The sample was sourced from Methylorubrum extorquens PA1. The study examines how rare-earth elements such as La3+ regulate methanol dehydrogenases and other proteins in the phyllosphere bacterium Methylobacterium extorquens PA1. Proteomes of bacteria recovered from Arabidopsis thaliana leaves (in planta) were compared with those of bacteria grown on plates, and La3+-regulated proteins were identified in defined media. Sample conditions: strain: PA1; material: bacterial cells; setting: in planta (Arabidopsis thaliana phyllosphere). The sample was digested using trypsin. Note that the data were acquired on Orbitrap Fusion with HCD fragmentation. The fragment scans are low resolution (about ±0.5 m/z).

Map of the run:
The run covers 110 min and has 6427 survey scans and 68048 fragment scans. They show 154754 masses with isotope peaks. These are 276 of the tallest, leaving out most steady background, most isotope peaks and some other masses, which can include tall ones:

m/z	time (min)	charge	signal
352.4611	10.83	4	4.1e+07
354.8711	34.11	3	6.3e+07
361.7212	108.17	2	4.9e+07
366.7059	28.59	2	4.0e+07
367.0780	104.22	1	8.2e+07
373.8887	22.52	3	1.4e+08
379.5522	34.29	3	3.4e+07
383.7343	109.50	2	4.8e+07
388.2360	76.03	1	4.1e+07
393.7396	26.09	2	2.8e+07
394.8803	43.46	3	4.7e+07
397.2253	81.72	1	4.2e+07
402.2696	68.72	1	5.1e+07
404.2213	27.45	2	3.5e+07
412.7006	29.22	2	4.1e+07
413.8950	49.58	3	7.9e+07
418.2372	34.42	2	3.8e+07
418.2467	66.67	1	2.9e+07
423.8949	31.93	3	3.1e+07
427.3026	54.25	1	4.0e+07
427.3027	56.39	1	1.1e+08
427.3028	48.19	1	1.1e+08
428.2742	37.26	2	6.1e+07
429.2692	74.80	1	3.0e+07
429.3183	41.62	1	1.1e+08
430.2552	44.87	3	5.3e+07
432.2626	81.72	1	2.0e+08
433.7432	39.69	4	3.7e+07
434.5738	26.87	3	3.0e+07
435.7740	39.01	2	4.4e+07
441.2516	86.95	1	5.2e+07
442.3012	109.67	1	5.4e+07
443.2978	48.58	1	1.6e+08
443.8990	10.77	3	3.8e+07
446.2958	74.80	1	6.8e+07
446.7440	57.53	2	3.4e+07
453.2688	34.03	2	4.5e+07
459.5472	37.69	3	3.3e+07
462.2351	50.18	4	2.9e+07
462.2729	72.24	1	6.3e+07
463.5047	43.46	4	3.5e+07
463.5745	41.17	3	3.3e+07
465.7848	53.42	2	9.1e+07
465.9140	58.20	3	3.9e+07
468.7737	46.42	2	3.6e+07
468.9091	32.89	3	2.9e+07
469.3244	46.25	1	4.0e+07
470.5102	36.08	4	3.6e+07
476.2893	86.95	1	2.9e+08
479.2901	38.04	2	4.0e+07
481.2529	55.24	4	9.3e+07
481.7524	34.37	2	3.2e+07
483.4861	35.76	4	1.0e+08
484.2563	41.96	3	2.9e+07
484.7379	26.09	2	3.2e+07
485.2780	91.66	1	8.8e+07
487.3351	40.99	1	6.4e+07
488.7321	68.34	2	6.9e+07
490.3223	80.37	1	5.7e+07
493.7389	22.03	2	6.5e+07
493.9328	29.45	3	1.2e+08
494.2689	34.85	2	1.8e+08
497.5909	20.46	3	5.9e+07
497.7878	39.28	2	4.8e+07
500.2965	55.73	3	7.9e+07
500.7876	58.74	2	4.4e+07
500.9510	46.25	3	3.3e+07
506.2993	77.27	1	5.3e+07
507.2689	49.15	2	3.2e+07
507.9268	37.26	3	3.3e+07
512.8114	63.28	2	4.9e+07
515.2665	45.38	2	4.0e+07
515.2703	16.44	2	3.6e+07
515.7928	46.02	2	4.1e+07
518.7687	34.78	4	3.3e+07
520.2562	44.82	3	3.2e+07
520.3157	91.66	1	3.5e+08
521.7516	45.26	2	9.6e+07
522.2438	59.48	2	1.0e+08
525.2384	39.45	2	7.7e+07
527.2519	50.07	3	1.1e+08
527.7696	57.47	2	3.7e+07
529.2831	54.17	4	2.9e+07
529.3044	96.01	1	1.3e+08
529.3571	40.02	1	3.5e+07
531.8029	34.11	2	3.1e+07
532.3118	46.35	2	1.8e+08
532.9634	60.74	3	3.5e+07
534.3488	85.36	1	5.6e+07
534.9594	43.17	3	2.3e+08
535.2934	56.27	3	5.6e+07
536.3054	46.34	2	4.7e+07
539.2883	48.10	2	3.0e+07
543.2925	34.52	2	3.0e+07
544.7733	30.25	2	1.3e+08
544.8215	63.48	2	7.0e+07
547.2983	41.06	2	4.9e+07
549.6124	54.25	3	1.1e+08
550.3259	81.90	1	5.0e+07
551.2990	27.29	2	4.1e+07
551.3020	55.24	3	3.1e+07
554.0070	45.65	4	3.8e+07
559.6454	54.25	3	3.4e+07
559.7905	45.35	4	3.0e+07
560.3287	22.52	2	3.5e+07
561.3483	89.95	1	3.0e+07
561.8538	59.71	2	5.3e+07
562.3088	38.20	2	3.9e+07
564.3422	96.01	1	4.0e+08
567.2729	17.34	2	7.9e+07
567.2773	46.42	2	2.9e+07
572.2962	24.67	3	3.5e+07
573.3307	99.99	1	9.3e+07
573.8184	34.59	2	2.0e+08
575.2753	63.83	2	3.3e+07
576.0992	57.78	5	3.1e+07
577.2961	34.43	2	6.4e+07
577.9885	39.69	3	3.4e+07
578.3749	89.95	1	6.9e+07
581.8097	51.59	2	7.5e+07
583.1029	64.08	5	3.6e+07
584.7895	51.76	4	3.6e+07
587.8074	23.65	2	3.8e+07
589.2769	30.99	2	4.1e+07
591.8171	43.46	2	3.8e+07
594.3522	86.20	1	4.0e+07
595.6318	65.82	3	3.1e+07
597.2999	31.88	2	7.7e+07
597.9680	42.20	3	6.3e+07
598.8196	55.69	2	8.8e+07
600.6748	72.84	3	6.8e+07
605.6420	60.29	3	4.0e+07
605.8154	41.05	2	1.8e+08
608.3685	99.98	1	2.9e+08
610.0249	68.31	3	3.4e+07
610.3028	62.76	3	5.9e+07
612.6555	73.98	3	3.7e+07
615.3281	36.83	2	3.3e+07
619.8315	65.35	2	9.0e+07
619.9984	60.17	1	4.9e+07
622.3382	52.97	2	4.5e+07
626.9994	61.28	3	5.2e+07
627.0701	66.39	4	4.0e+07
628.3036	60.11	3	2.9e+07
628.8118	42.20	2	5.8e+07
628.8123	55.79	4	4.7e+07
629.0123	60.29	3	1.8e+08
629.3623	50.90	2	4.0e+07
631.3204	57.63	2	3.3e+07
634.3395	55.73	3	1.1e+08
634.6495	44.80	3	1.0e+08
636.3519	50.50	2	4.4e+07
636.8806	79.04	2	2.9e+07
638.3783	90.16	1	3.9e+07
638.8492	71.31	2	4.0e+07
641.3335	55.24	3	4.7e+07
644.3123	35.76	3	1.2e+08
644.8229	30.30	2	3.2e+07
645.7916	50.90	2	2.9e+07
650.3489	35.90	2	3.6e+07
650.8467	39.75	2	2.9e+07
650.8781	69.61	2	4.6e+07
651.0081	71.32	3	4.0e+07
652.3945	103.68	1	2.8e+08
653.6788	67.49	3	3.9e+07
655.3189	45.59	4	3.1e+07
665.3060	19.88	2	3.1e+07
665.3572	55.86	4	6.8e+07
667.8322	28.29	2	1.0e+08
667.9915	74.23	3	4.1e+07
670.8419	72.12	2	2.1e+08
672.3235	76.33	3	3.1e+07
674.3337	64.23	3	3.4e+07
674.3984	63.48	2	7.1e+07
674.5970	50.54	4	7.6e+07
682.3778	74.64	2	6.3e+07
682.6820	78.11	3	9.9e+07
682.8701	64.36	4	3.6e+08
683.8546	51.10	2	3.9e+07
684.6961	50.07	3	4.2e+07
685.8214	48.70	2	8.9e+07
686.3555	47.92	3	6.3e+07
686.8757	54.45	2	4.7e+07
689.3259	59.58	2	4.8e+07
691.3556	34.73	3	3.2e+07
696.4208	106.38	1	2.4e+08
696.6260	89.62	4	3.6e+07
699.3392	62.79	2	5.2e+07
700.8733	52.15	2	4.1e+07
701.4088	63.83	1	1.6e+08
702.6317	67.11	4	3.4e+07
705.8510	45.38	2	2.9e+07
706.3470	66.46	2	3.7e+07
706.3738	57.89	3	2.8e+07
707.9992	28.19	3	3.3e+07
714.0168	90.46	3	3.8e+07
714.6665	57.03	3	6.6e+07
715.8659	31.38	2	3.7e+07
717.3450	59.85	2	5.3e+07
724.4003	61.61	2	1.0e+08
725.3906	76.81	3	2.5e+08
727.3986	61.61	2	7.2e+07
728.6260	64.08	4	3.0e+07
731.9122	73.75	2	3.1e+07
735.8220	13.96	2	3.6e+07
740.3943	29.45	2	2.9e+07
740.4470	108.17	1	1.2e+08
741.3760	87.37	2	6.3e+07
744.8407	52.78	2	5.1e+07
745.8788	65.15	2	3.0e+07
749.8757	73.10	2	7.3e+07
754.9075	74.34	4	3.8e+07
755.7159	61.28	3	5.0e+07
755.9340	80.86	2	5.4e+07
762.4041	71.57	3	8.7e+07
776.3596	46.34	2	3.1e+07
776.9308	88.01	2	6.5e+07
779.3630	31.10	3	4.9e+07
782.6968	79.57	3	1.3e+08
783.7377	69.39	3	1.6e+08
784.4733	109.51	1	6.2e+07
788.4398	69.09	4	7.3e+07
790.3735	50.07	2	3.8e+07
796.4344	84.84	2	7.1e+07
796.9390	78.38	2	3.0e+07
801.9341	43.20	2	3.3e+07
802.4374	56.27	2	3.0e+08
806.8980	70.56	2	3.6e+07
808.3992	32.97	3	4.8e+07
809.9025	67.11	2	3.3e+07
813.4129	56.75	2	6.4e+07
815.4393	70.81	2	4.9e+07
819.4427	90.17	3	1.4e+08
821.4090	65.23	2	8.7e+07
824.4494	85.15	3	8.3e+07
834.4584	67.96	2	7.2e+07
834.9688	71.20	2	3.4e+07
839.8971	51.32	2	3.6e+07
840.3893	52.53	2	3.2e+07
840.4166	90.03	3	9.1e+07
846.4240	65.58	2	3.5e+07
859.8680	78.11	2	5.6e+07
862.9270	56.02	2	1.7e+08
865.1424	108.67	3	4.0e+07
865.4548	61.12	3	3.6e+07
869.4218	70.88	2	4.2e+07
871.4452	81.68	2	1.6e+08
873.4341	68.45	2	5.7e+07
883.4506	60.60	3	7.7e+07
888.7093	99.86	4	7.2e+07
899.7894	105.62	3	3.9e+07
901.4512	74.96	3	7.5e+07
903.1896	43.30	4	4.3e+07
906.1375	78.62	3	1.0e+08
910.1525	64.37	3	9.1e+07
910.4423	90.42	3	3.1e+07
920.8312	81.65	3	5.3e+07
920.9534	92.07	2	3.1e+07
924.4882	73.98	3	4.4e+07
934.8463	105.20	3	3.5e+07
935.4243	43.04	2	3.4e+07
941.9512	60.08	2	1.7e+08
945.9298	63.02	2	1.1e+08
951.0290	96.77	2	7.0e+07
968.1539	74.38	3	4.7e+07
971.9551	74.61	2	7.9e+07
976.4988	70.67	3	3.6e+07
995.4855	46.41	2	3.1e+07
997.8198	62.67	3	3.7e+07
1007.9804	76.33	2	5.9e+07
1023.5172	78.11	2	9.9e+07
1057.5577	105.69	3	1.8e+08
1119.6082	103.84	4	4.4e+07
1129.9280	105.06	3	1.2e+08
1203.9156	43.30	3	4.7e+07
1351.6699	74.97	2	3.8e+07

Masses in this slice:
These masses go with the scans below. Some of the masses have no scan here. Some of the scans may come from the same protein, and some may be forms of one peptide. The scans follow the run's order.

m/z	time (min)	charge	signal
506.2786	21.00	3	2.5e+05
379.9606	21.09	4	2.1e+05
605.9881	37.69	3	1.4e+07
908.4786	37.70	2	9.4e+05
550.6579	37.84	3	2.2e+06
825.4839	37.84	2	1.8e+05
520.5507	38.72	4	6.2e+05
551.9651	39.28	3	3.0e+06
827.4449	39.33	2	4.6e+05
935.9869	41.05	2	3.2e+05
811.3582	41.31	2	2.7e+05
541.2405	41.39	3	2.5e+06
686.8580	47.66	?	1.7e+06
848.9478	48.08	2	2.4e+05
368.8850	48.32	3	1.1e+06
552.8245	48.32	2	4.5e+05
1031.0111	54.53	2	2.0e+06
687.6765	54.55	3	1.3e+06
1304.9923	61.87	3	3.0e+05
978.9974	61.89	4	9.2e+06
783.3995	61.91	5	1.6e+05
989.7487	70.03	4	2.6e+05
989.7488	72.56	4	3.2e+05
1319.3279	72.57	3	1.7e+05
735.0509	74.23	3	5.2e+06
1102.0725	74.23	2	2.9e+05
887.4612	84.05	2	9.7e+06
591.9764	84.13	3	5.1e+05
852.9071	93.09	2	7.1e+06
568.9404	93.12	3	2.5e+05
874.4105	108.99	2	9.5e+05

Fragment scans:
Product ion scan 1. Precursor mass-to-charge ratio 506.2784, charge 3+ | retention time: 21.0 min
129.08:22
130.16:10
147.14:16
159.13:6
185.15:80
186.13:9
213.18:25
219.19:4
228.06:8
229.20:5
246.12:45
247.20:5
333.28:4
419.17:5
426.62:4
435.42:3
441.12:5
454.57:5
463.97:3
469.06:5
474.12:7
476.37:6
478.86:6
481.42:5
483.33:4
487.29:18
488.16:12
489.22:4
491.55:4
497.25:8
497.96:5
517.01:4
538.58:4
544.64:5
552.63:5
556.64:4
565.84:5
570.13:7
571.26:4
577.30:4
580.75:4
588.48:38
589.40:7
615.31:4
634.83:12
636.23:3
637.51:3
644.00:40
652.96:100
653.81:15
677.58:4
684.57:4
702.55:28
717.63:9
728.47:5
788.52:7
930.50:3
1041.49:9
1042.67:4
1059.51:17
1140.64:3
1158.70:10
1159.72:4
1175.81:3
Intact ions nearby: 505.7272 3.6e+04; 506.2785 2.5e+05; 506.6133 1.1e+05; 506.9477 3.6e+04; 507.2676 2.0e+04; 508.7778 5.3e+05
Hits:
1. LVESDGKAKLDDVK, 99%
Marked peaks: 147.14: y1; 246.12: y2; 476.37: y4; 717.63: y6; 788.52: y7; 487.29: y9++; 1175.81: y11; 588.48: y11++; 652.96: y12++; 702.55: y13++; 213.18: b2; 1041.49: b10; 129.08: y1-H2O; 228.06: y2-H2O; 1158.70: y11-NH3; 644.00: y12-H2O++; 185.15: a2; 1042.67: b10 isotope; 1159.72: y11-NH3 isotope

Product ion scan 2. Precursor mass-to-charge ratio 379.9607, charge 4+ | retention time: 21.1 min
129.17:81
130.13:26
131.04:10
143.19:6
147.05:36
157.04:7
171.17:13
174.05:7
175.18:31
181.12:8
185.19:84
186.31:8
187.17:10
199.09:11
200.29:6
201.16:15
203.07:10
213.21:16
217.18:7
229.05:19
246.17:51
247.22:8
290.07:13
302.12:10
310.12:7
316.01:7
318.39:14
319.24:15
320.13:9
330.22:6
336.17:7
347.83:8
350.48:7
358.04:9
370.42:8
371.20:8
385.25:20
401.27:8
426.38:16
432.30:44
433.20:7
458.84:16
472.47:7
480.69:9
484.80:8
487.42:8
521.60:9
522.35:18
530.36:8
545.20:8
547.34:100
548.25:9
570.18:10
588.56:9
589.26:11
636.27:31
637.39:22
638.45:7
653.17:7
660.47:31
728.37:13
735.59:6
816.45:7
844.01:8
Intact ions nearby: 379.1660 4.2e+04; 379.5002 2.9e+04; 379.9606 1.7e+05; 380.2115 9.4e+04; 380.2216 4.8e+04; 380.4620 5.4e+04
Same neutral mass as scan 1, at another charge and at about the same time. Recurring here: that scan's b2, y1, y2, y9++ and y11++.
Hits:
1. LVESDGKAKLDDVK, 99%
Marked peaks: 147.05: y1; 246.17: y2; 181.12: y3++; 589.26: y5; 458.84: y8++; 487.42: y9++; 588.56: y11++; 213.21: b2; 521.60: b10++; 636.27: b12++; 129.17: y1-H2O; 229.05: y2-NH3; 185.19: a2

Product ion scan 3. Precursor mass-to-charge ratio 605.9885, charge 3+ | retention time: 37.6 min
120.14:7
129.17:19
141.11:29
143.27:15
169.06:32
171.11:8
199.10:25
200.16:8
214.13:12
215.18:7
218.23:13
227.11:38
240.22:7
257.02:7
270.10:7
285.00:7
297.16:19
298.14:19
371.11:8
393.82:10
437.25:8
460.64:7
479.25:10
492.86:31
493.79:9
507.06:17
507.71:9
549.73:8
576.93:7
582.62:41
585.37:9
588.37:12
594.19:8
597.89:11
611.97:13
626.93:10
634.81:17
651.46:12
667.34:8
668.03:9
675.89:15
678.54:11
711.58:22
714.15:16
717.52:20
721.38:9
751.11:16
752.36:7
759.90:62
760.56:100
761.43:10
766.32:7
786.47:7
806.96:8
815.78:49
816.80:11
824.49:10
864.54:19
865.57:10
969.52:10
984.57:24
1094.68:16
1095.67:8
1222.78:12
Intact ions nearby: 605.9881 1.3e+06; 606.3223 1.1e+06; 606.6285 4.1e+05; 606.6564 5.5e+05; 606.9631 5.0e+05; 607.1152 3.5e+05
Hits:
1. APEPAQKTEFETAVVAK, 99%
Marked peaks: 218.23: y2; 588.37: y6; 717.52: y7; 864.54: y8; 1094.68: y10; 1222.78: y11; 611.97: y11++; 675.89: y12++; 711.58: y13++; 759.90: y14++; 507.06: y14+++; 824.49: y15++; 582.62: y16+++; 169.06: b2; 298.14: b3; 129.17: y1-H2O; 141.11: a2; 270.10: a3; 120.14: imm. F; 865.57: y8 isotope; 1095.67: y10 isotope

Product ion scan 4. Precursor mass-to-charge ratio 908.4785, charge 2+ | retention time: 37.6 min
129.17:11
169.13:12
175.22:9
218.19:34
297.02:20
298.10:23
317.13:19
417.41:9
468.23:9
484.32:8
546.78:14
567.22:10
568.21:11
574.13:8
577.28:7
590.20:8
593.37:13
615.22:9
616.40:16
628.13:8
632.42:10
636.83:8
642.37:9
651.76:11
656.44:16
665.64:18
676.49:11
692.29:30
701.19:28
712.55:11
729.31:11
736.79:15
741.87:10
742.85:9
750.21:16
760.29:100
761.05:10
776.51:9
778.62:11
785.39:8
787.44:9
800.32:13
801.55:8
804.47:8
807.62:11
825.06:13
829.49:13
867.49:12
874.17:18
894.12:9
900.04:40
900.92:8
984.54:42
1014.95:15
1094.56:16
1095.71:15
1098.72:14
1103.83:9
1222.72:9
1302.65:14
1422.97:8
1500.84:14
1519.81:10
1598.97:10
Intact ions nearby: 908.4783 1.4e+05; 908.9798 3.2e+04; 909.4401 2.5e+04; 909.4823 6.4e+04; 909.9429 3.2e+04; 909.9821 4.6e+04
The same neutral mass as scan 3, in a different charge state and at about the same time. Shared peaks include scan 3's b2, b3, y2, y10, y11 and y14++.
Hits:
1. APEPAQKTEFETAVVAK, 99%
Marked peaks: 218.19: y2; 317.13: y3; 1094.56: y10; 1222.72: y11; 760.29: y14++; 169.13: b2; 298.10: b3; 1598.97: b15; 129.17: y1-H2O; 1500.84: y14-H2O; 577.28: b6-NH3

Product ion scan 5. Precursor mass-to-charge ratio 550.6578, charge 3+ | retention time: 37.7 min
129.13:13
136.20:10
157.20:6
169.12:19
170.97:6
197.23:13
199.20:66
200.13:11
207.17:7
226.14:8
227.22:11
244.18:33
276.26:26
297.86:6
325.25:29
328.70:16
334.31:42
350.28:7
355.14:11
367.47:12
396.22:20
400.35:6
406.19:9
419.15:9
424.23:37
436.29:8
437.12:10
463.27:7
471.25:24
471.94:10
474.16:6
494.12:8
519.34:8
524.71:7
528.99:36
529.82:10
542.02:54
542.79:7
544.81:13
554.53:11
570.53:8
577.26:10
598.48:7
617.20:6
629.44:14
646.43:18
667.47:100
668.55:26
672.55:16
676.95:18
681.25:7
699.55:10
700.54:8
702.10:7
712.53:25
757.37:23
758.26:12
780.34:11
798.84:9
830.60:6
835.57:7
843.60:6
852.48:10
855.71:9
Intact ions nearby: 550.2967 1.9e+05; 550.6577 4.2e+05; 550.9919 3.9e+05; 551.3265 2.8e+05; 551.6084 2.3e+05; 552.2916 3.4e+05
Hits:
1. LIAKDGTVGQPVAGVPK, 99%
Marked peaks: 244.18: y2; 400.35: y4; 471.25: y5; 570.53: y6; 667.47: y7; 334.31: y7++; 852.48: y9; 676.95: y14++; 712.53: y15++; 227.22: b2; 598.48: b6; 699.55: b7; 350.28: b7++; 129.13: y1-H2O; 226.14: y2-H2O; 325.25: y3-H2O; 835.57: y9-NH3; 199.20: a2; 544.81: precursor-H2O+++; 668.55: y7 isotope

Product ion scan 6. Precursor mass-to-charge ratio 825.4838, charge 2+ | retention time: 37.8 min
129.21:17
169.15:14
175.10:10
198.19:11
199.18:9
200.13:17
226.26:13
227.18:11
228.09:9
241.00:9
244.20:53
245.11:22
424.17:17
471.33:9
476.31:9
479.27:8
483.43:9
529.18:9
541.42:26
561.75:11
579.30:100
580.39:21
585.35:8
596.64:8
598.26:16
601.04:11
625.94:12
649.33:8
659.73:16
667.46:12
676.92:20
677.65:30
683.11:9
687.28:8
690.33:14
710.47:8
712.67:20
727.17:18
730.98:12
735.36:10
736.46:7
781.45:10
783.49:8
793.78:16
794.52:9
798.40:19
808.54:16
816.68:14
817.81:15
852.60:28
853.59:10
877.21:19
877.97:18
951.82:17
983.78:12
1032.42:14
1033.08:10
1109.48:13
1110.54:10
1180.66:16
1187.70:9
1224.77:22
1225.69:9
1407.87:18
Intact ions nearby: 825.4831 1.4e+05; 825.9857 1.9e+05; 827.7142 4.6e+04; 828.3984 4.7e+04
Same neutral mass as scan 5, in a different charge state and at about the same time. Shared peaks include scan 5's y2, y5, y7, y9, y14++ and y15++.
Hits:
1. LIAKDGTVGQPVAGVPK, 99%
Marked peaks: 244.20: y2; 471.33: y5; 667.46: y7; 852.60: y9; 476.31: y10++; 1224.77: y13; 676.92: y14++; 712.67: y15++; 541.42: b5; 798.40: b8; 625.94: b13++; 129.21: y1-H2O; 226.26: y2-H2O; 649.33: y7-H2O; 781.45: b8-NH3; 816.68: precursor-H2O++; 853.59: y9 isotope; 1225.69: y13 isotope

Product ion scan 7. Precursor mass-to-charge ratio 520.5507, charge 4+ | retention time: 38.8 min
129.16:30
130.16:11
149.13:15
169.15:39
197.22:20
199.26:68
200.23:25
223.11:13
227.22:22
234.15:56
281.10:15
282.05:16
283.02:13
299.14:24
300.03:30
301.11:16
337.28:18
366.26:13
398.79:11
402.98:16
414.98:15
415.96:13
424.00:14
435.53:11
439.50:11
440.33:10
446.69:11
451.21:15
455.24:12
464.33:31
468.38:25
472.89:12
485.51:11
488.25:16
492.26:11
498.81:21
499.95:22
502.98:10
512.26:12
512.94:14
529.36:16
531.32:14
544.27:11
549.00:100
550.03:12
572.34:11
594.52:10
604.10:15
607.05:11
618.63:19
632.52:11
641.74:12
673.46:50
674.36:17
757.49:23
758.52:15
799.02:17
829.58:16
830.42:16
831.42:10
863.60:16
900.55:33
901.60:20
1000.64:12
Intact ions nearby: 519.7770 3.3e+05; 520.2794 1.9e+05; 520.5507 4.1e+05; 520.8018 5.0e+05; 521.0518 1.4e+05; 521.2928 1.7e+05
Compared with scan 5, the neutral mass is about 429.22 Da heavier. Recurring here: that scan's b2. Moved by the same mass, divided by the ion's charge: that scan's y2 to 673.46 (y6 here), y4 to 829.58 (y8 here), y5 to 900.55 (y9 here), y7++ to 549.00 (y11++ here).
Hits:
1. LIAKDGTVGQPVAGVPKVDSK, 99%
Marked peaks: 234.15: y2; 673.46: y6; 337.28: y6++; 829.58: y8; 900.55: y9; 549.00: y11++; 641.74: y13++; 227.22: b2; 300.03: b6++; 492.26: b10++; 129.16: y1-H2O; 199.26: a2; 674.36: y6 isotope; 901.60: y9 isotope

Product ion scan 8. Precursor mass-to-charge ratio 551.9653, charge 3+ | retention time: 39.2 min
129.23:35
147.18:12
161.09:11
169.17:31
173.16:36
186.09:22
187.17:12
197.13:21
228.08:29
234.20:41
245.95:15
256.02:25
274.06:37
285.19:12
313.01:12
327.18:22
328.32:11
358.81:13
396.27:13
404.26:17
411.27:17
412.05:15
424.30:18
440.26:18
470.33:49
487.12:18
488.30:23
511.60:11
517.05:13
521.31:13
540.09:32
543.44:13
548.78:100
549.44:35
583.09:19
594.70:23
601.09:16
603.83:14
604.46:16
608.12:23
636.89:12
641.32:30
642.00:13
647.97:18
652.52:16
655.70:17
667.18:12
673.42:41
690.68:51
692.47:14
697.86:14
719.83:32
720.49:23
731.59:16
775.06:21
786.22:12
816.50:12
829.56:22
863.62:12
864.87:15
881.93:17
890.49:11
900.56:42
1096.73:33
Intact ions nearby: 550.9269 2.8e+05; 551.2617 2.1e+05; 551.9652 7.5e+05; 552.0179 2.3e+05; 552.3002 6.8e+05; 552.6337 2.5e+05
Against scan 7, this peptide measures about 425.30 Da lighter. Recurring here: that scan's y2, y6, y8, y9, y11++ and y13++.
Hits:
1. DGTVGQPVAGVPKVDSK, 99%
Marked peaks: 147.18: y1; 234.20: y2; 673.42: y6; 829.56: y8; 900.56: y9; 1096.73: y11; 548.78: y11++; 641.32: y13++; 690.68: y14++; 173.16: b2; 274.06: b3; 540.09: b12++; 129.23: y1-H2O; 404.26: b9-H2O++; 603.83: b13++ or y12-H2O++

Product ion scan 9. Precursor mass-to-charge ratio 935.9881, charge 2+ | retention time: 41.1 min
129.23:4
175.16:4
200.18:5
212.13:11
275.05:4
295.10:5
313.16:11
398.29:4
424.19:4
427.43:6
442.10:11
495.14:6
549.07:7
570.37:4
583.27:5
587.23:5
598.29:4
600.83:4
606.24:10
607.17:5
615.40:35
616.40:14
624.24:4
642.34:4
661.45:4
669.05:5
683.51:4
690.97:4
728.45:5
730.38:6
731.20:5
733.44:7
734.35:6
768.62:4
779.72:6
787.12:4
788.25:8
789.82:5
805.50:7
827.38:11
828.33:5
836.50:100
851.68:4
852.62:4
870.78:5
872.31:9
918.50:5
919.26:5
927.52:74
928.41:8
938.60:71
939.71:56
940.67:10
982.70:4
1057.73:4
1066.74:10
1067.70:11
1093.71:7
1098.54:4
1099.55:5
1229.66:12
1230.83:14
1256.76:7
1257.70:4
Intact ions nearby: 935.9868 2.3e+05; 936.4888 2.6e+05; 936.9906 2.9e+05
Hits:
1. EAPNTEYKPLLPNQTR, 99%
Marked peaks: 175.16: y1; 615.40: y5; 728.45: y6; 938.60: y8; 1066.74: y9; 1229.66: y10; 642.34: b6; 805.50: b7; 1256.76: b11; 598.29: y5-NH3; 616.40: y5 isotope; 1257.70: b11 isotope

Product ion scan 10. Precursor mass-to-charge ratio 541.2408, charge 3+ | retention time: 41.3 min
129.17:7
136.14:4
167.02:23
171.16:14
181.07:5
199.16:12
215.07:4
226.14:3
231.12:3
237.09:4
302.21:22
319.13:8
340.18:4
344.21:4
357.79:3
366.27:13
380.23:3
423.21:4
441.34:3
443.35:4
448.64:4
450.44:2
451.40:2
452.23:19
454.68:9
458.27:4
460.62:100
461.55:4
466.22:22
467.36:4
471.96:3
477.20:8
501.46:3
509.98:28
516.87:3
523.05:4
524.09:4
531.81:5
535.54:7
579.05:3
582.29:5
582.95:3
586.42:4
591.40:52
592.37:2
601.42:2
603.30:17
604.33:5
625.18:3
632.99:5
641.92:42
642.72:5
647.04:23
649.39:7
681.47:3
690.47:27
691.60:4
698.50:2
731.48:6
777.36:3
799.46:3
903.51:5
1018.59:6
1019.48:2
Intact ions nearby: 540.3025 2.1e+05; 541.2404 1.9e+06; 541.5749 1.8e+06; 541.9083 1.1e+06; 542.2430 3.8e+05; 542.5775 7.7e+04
Hits:
1. (-17.03)-QMPTYDGDKHFGSR, 99%
Marked peaks: 319.13: y3; 466.22: y4; 603.30: y5; 731.48: y6; 366.27: y6++; 903.51: y8; 452.23: y8++; 1018.59: y9; 509.98: y9++; 591.40: y10++; 641.92: y11++; 690.47: y12++; 460.62: y12+++; 340.18: b3; 441.34: b4; 226.14: b2-NH3; 423.21: b4-H2O; 215.07: a2; 454.68: b12+++ or y12-H2O+++; 136.14: imm. Y; 467.36: y4 isotope

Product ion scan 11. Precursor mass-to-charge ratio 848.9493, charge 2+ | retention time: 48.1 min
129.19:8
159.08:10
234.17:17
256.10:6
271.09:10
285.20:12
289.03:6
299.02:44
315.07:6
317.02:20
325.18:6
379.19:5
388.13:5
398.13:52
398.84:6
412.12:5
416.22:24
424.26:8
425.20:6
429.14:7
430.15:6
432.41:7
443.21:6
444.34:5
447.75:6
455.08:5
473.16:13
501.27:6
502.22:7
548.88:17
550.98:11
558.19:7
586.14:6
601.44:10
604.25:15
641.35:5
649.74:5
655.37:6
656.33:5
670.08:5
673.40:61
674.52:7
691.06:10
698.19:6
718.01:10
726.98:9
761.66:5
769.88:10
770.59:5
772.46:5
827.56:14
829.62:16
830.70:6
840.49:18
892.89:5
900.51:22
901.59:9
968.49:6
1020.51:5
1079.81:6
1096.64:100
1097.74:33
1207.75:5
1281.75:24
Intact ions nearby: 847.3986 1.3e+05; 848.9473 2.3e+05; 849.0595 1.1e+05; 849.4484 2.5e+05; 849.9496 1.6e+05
Relative to scan 8, the neutral mass is about 43.01 Da heavier. Shared peaks include scan 8's y2, y6, y8, y9, y11, y11++, y13++ and y14++. Moved by the same mass: scan 8's b3 to 317.02.
Hits:
1. (+43.01)-DGTVGQPVAGVPKVDSK, 90%
Marked peaks: 234.17: y2; 673.40: y6; 772.46: y7; 829.62: y8; 900.51: y9; 1096.64: y11; 548.88: y11++; 1281.75: y13; 641.35: y13++; 691.06: y14++; 769.88: y16++; 159.08: b1; 317.02: b3; 416.22: b4; 473.16: b5; 601.44: b6; 698.19: b7; 129.19: y1-H2O; 655.37: y6-H2O; 1207.75: y12-NH3; 299.02: b3-H2O; 398.13: b4-H2O; 455.08: b5-H2O; 388.13: a4; 674.52: y6 isotope; 830.70: y8 isotope; 901.59: y9 isotope; 1097.74: y11 isotope

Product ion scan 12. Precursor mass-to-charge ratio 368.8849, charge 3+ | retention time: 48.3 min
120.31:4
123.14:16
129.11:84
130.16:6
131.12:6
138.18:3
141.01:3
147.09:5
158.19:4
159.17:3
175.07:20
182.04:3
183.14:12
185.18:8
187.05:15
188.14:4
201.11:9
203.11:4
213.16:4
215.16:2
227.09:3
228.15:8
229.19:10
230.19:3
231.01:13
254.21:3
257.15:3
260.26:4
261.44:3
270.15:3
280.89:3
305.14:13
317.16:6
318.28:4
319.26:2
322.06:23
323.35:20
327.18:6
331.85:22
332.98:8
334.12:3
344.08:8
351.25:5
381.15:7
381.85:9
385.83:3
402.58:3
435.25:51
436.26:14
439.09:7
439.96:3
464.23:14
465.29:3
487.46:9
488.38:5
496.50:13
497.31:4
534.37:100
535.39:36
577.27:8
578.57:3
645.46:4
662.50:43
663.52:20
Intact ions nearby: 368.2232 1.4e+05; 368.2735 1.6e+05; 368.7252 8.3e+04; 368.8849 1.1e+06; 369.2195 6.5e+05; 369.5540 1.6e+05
Hits:
1. LDDVKVIFR, 99%
Marked peaks: 175.07: y1; 322.06: y2; 435.25: y3; 534.37: y4; 662.50: y5; 331.85: y5++; 496.50: y8++; 229.19: b2; 344.08: b3; 305.14: y2-NH3; 487.46: y8-H2O++; 201.11: a2; 436.26: y3 isotope; 535.39: y4 isotope; 663.52: y5 isotope

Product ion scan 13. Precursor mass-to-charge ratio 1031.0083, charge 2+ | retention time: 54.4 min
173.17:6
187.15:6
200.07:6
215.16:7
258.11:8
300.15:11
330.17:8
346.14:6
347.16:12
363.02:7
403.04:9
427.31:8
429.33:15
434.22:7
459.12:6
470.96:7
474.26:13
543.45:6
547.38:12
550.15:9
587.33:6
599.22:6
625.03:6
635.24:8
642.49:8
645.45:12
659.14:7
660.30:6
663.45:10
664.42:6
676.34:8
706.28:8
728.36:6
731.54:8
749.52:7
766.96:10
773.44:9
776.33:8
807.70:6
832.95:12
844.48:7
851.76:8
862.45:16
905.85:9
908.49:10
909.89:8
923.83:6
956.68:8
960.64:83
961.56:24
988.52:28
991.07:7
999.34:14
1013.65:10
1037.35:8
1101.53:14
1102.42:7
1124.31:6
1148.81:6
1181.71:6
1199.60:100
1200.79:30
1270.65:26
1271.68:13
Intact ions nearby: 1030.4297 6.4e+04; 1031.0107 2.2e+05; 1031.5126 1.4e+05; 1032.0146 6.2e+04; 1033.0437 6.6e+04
Hits:
1. IEGESFQAPAAPSAGTSIAEK, 99%
Marked peaks: 347.16: y3; 547.38: y5; 776.33: y8; 960.64: y10; 1199.60: y13; 1270.65: y14; 909.89: y19++; 300.15: b3; 429.33: b4; 663.45: b6; 862.45: b8; 1101.53: b11; 258.11: y2-H2O; 330.17: y3-NH3; 645.45: b6-H2O; 844.48: b8-H2O; 215.16: a2; 635.24: a6; 773.44: b7-H2O or y16++; 1013.65: y11-H2O or b10-NH3; 961.56: y10 isotope; 1102.42: b11 isotope; 1200.79: y13 isotope; 1271.68: y14 isotope

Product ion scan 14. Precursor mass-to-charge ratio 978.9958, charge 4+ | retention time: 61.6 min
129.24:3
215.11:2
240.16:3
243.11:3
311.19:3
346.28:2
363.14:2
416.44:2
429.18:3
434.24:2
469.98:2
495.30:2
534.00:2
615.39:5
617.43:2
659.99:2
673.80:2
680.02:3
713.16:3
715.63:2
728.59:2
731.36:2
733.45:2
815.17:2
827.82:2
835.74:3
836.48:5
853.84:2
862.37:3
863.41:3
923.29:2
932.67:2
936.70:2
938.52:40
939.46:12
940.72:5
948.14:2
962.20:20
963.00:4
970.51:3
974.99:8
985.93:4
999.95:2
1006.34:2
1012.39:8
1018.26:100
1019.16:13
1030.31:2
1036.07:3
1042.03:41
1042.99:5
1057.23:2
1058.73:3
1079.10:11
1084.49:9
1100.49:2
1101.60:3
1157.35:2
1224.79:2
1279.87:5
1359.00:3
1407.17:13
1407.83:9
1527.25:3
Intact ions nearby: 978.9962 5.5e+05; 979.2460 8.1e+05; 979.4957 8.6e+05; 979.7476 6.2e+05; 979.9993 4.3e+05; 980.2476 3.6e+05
Compared with scan 13, the neutral mass is about 1851.95 Da heavier. Shared peaks include that scan's b4, b8 and b11.
Hits:
1. IEGESFQAPAAPSAGTSIAEKEAPNTEYKPLLPNQTR, 90%
Marked peaks: 615.39: y5; 938.52: y8; 680.02: y11++; 1407.17: y26++; 962.20: y27+++; 1018.26: y29+++; 1042.03: y30+++; 243.11: b2; 429.18: b4; 862.37: b8; 1101.60: b11; 1084.49: b11-NH3 or y31+++; 939.46: y8 isotope

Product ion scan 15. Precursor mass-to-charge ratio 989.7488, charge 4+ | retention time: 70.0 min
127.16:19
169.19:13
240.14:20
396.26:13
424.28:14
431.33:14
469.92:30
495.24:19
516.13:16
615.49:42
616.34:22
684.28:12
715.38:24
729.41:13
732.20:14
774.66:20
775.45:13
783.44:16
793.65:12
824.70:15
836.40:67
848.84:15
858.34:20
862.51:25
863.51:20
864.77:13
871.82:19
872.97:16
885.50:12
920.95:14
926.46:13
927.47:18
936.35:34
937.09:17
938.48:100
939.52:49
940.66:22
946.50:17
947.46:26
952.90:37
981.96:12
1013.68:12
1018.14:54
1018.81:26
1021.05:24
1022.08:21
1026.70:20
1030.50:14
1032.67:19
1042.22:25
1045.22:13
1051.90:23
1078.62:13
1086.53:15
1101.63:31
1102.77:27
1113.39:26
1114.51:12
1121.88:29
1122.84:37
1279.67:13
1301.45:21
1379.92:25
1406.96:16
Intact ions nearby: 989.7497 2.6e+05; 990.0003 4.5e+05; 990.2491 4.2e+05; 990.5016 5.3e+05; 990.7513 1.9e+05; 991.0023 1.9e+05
Hits: no reliable match

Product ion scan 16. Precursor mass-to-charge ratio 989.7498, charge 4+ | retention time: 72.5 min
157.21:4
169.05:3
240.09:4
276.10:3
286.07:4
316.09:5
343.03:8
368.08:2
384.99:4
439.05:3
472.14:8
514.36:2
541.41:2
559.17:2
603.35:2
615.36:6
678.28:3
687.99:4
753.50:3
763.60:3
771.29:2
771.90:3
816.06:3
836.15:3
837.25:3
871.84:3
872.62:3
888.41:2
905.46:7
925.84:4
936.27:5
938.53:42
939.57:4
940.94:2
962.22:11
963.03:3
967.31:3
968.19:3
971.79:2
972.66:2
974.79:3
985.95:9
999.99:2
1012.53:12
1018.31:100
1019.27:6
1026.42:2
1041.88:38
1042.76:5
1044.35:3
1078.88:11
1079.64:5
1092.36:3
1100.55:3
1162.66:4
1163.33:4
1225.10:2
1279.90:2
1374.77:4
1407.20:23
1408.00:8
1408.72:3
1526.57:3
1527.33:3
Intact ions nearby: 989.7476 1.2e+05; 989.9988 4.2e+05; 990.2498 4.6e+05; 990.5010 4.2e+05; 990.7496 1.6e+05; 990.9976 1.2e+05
Against scan 14, the neutral mass is about 43.02 Da heavier. Recurring here: that scan's y8, y26++, y27+++, y29+++ and y30+++. Moved by the same mass: that scan's b2 to 286.07, b4 to 472.14, b8 to 905.46.
Hits:
1. (+43.01)-IEGESFQAPAAPSAGTSIAEKEAPNTEYKPLLPNQTR, 85%
2. anything else, 15%
Marked peaks: 276.10: y2; 938.53: y8; 999.99: y17++; 1407.20: y26++; 962.22: y27+++; 1526.57: y29++; 1018.31: y29+++; 1041.88: y30+++; 286.07: b2; 343.03: b3; 472.14: b4; 559.17: b5; 905.46: b8; 888.41: b8-NH3; 939.57: y8 isotope

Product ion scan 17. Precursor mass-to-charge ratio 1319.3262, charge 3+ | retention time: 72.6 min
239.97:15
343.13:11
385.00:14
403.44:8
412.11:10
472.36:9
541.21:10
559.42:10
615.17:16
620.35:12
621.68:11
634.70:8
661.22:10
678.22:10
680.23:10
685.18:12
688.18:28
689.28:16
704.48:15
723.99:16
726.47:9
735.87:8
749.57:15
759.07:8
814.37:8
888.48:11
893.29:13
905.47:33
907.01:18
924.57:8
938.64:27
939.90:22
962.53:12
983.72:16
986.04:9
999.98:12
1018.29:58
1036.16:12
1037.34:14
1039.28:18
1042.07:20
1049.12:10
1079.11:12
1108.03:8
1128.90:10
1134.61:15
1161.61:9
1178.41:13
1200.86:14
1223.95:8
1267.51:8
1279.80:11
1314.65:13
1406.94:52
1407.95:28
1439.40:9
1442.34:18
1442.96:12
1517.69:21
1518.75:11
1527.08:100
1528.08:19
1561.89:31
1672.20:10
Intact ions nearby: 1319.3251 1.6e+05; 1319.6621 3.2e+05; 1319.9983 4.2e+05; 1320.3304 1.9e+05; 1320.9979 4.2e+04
Hits:
1. (+43.01)-IEGESFQAPAAPSAGTSIAEKEAPNTEYKPLLPNQTR, 35%
2. anything else, 65%
Marked peaks: 938.64: y8; 1314.65: y24++; 1406.94: y26++; 1442.34: y27++; 1018.29: y29+++; 1561.89: y30++; 1267.51: y36+++; 343.13: b3; 472.36: b4; 559.42: b5; 905.47: b8; 1108.03: b22++; 541.21: b5-H2O; 888.48: b8-NH3; 1134.61: b23-H2O++

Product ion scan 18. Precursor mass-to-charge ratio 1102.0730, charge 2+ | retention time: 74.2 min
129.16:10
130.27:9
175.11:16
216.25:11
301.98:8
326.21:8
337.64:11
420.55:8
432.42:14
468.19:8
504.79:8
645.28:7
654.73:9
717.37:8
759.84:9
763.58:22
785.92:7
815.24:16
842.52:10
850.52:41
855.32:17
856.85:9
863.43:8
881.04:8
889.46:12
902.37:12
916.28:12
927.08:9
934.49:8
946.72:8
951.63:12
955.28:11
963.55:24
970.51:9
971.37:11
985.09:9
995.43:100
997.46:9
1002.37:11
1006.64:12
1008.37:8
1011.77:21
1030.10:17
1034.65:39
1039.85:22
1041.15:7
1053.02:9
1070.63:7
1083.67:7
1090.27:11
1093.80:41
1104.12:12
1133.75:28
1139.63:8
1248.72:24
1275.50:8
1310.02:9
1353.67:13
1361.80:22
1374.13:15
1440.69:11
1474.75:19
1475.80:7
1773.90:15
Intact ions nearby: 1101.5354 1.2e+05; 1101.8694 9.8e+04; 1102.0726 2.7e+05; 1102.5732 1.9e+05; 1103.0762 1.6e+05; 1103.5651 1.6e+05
Hits:
1. VDSKGQGGLLDVALSPSFAADR, 99%
Marked peaks: 175.11: y1; 432.42: y4; 763.58: y7; 850.52: y8; 963.55: y9; 1034.65: y10; 1133.75: y11; 1248.72: y12; 1361.80: y13; 1474.75: y14; 1773.90: y18; 951.63: y19++; 995.43: y20++; 301.98: b3; 842.52: b9; 1070.63: b11; 1353.67: b14; 1440.69: b15; 946.72: y9-NH3; 785.92: y16-H2O++; 1475.80: y14 isotope

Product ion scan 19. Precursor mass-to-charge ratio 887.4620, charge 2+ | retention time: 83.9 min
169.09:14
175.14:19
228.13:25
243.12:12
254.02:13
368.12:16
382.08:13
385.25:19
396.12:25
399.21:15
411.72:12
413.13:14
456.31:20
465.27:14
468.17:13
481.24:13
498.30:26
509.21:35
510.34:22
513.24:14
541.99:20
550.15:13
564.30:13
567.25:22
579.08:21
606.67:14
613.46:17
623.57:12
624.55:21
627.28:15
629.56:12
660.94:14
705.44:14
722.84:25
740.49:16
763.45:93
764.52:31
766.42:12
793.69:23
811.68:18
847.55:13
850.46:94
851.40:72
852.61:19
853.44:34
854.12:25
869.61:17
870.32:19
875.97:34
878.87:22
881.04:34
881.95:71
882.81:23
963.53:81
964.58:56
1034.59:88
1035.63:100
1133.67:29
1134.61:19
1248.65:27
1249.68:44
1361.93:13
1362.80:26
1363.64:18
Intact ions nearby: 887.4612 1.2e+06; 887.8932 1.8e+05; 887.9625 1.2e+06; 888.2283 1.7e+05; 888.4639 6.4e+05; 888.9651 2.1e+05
Relative to scan 18, this peptide measures about 429.22 Da lighter. The peaks in common include that scan's y1, y7, y8, y9, y10, y11 and y12. Shifted by that mass: that scan's b9 to 413.13 (b5 here).
Hits:
1. GQGGLLDVALSPSFAADR, 99%
Marked peaks: 175.14: y1; 763.45: y7; 850.46: y8; 963.53: y9; 1034.59: y10; 1133.67: y11; 567.25: y11++; 1248.65: y12; 766.42: y15++; 243.12: b3; 413.13: b5; 740.49: b8; 169.09: b2-NH3; 385.25: a5; 498.30: a6; 613.46: a7; 764.52: y7 isotope; 964.58: y9 isotope; 1134.61: y11 isotope

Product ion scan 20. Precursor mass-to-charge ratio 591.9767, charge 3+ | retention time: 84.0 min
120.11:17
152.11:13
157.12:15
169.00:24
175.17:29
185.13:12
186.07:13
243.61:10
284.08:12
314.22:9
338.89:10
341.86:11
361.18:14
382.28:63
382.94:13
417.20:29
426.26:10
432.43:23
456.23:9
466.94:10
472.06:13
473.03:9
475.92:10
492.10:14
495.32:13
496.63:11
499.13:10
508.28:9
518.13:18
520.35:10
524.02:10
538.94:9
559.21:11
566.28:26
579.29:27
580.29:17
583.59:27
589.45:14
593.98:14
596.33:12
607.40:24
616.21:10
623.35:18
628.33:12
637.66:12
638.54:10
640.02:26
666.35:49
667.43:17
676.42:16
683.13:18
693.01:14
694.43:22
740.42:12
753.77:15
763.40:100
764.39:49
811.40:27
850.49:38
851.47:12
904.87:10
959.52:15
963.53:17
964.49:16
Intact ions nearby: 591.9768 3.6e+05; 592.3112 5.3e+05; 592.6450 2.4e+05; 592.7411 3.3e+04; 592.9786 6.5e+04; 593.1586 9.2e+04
Same neutral mass as scan 19, in a different charge state and at about the same time. Shared peaks include scan 19's b8, y1, y7, y8 and y9.
Hits:
1. GQGGLLDVALSPSFAADR, 99%
Marked peaks: 175.17: y1; 361.18: y3; 579.29: y5; 666.35: y6; 763.40: y7; 382.28: y7++; 850.49: y8; 963.53: y9; 186.07: b2; 740.42: b8; 811.40: b9; 157.12: y1-H2O; 508.28: b6-H2O; 623.35: b7-H2O; 589.45: b13-H2O++; 120.11: imm. F; 667.43: y6 isotope; 764.39: y7 isotope; 851.47: y8 isotope

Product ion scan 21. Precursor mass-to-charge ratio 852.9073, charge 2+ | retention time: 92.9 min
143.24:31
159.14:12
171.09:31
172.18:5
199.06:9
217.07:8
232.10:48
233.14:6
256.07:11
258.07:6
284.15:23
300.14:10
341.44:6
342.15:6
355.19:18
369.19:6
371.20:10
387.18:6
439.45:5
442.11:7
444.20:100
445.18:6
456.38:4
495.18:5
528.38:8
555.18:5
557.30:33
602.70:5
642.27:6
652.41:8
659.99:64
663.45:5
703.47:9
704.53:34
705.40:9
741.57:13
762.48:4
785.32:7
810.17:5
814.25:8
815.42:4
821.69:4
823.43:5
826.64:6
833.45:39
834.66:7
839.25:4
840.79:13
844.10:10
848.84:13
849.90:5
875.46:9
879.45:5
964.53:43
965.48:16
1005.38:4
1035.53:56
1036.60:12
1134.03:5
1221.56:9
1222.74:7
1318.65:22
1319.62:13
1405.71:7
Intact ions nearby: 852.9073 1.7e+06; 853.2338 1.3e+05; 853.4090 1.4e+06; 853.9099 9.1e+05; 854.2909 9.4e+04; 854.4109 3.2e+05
Hits:
1. GLESPWAMEFLPDGR, 99%
Marked peaks: 232.10: y2; 444.20: y4; 557.30: y5; 704.53: y6; 833.45: y7; 964.53: y8; 1035.53: y9; 1221.56: y10; 1318.65: y11; 659.99: y11++; 1405.71: y12; 703.47: y12++; 171.09: b2; 300.14: b3; 387.18: b4; 741.57: b7; 369.19: b4-H2O; 652.41: b6-H2O; 143.24: a2; 456.38: a5; 642.27: a6; 844.10: precursor-H2O++; 159.14: imm. W; 445.18: y4 isotope; 705.40: y6 isotope; 965.48: y8 isotope; 1036.60: y9 isotope; 1222.74: y10 isotope; 1319.62: y11 isotope

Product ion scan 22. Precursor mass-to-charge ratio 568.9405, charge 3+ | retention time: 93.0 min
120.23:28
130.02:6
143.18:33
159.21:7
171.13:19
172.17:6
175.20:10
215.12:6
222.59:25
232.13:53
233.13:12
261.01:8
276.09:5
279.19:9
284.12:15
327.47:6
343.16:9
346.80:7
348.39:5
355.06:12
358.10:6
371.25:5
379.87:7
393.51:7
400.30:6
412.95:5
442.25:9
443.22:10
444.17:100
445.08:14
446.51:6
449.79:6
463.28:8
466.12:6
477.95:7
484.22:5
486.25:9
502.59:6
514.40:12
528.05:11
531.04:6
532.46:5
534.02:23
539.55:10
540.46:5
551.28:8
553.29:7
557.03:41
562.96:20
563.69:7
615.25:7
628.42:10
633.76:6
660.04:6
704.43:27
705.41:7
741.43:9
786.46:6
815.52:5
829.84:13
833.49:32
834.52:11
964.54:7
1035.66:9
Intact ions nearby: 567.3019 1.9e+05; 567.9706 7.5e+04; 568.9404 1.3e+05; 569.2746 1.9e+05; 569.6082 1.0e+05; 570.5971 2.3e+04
Same neutral mass as scan 21, in a different charge state and at about the same time. The peaks in common include that scan's b7, y2, y4, y6, y7, y8, y9 and y11++.
Hits:
1. GLESPWAMEFLPDGR, 99%
Marked peaks: 175.20: y1; 232.13: y2; 444.17: y4; 222.59: y4++; 279.19: y5++; 704.43: y6; 833.49: y7; 964.54: y8; 1035.66: y9; 660.04: y11++; 171.13: b2; 484.22: b5; 741.43: b7; 371.25: b7++; 215.12: y2-NH3; 143.18: a2; 562.96: precursor-H2O+++; 120.23: imm. F; 159.21: imm. W; 445.08: y4 isotope; 705.41: y6 isotope; 834.52: y7 isotope

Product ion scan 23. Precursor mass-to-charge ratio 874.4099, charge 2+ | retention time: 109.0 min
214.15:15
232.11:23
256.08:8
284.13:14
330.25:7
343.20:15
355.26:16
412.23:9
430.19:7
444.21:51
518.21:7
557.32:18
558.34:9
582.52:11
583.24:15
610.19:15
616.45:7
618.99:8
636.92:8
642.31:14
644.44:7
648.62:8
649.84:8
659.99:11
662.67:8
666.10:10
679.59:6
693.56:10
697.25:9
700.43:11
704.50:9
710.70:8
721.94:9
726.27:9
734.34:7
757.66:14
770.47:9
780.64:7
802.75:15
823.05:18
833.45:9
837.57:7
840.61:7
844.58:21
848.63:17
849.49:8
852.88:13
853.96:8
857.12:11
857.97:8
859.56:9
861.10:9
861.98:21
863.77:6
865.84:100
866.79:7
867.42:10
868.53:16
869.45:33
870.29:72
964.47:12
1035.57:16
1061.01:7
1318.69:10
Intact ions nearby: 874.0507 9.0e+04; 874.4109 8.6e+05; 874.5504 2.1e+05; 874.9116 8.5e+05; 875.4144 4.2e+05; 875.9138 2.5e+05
Relative to scan 21, this peptide measures about 43.01 Da heavier. The peaks in common include scan 21's y4, y5, y6, y7, y8, y9, y11 and y11++. Moved by the same mass: scan 21's b2 to 214.15, b3 to 343.20, b4 to 430.19.
Hits:
1. (+43.01)-GLESPWAMEFLPDGR, 90%
Marked peaks: 232.11: y2; 444.21: y4; 557.32: y5; 704.50: y6; 833.45: y7; 964.47: y8; 1035.57: y9; 518.21: y9++; 1318.69: y11; 659.99: y11++; 214.15: b2; 343.20: b3; 430.19: b4; 330.25: y3-NH3; 412.23: b4-H2O; 865.84: precursor-H2O++; 558.34: y5 isotope

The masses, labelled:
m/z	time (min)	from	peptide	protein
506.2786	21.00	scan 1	LVESDGKAKLDDVK	yliI
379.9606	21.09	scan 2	LVESDGKAKLDDVK	yliI
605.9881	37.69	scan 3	APEPAQKTEFETAVVAK	yliI
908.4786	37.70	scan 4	APEPAQKTEFETAVVAK	yliI
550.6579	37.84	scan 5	LIAKDGTVGQPVAGVPK	yliI
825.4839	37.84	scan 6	LIAKDGTVGQPVAGVPK	yliI
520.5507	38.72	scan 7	LIAKDGTVGQPVAGVPKVDSK	yliI
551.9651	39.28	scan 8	DGTVGQPVAGVPKVDSK	yliI
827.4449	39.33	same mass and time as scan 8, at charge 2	DGTVGQPVAGVPKVDSK	yliI
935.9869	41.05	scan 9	EAPNTEYKPLLPNQTR	yliI
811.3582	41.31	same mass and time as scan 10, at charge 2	(-17.03)-QMPTYDGDKHFGSR	yliI
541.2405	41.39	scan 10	(-17.03)-QMPTYDGDKHFGSR	yliI
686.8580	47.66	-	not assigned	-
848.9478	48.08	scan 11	(+43.01)-DGTVGQPVAGVPKVDSK	yliI
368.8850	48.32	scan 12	LDDVKVIFR	yliI
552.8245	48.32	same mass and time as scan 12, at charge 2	LDDVKVIFR	yliI
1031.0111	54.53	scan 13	IEGESFQAPAAPSAGTSIAEK	yliI
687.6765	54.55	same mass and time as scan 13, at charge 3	IEGESFQAPAAPSAGTSIAEK	yliI
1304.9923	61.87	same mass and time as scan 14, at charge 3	IEGESFQAPAAPSAGTSIAEKEAPNTEYKPLLPNQTR	yliI
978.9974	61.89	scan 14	IEGESFQAPAAPSAGTSIAEKEAPNTEYKPLLPNQTR	yliI
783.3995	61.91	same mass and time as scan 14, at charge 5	IEGESFQAPAAPSAGTSIAEKEAPNTEYKPLLPNQTR	yliI
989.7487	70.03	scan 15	not assigned	-
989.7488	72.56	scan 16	(+43.01)-IEGESFQAPAAPSAGTSIAEKEAPNTEYKPLLPNQTR	yliI
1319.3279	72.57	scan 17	(+43.01)-IEGESFQAPAAPSAGTSIAEKEAPNTEYKPLLPNQTR (only a guess)	yliI, if the peptide is right
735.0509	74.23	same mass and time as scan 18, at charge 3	VDSKGQGGLLDVALSPSFAADR	yliI
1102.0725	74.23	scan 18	VDSKGQGGLLDVALSPSFAADR	yliI
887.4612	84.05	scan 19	GQGGLLDVALSPSFAADR	yliI
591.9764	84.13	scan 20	GQGGLLDVALSPSFAADR	yliI
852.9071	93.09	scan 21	GLESPWAMEFLPDGR	yliI
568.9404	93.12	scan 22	GLESPWAMEFLPDGR	yliI
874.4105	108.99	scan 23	(+43.01)-GLESPWAMEFLPDGR	yliI

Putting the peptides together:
- Scans 1, 2, 3, 4, 5, 6, 7, 8, 9, 10, 11, 12, 13, 14, 16, 18, 19, 20, 21, 22 and 23: 13 peptides of PQQ-dependent aldose sugar dehydrogenase (Asd), signal peptide (yliI, A0A1P8QND1, Methylorubrum extorquens). These scans cover residues 36-104, 116-154 and 177-208 of its 428 residues. Scan 17 may belong here too.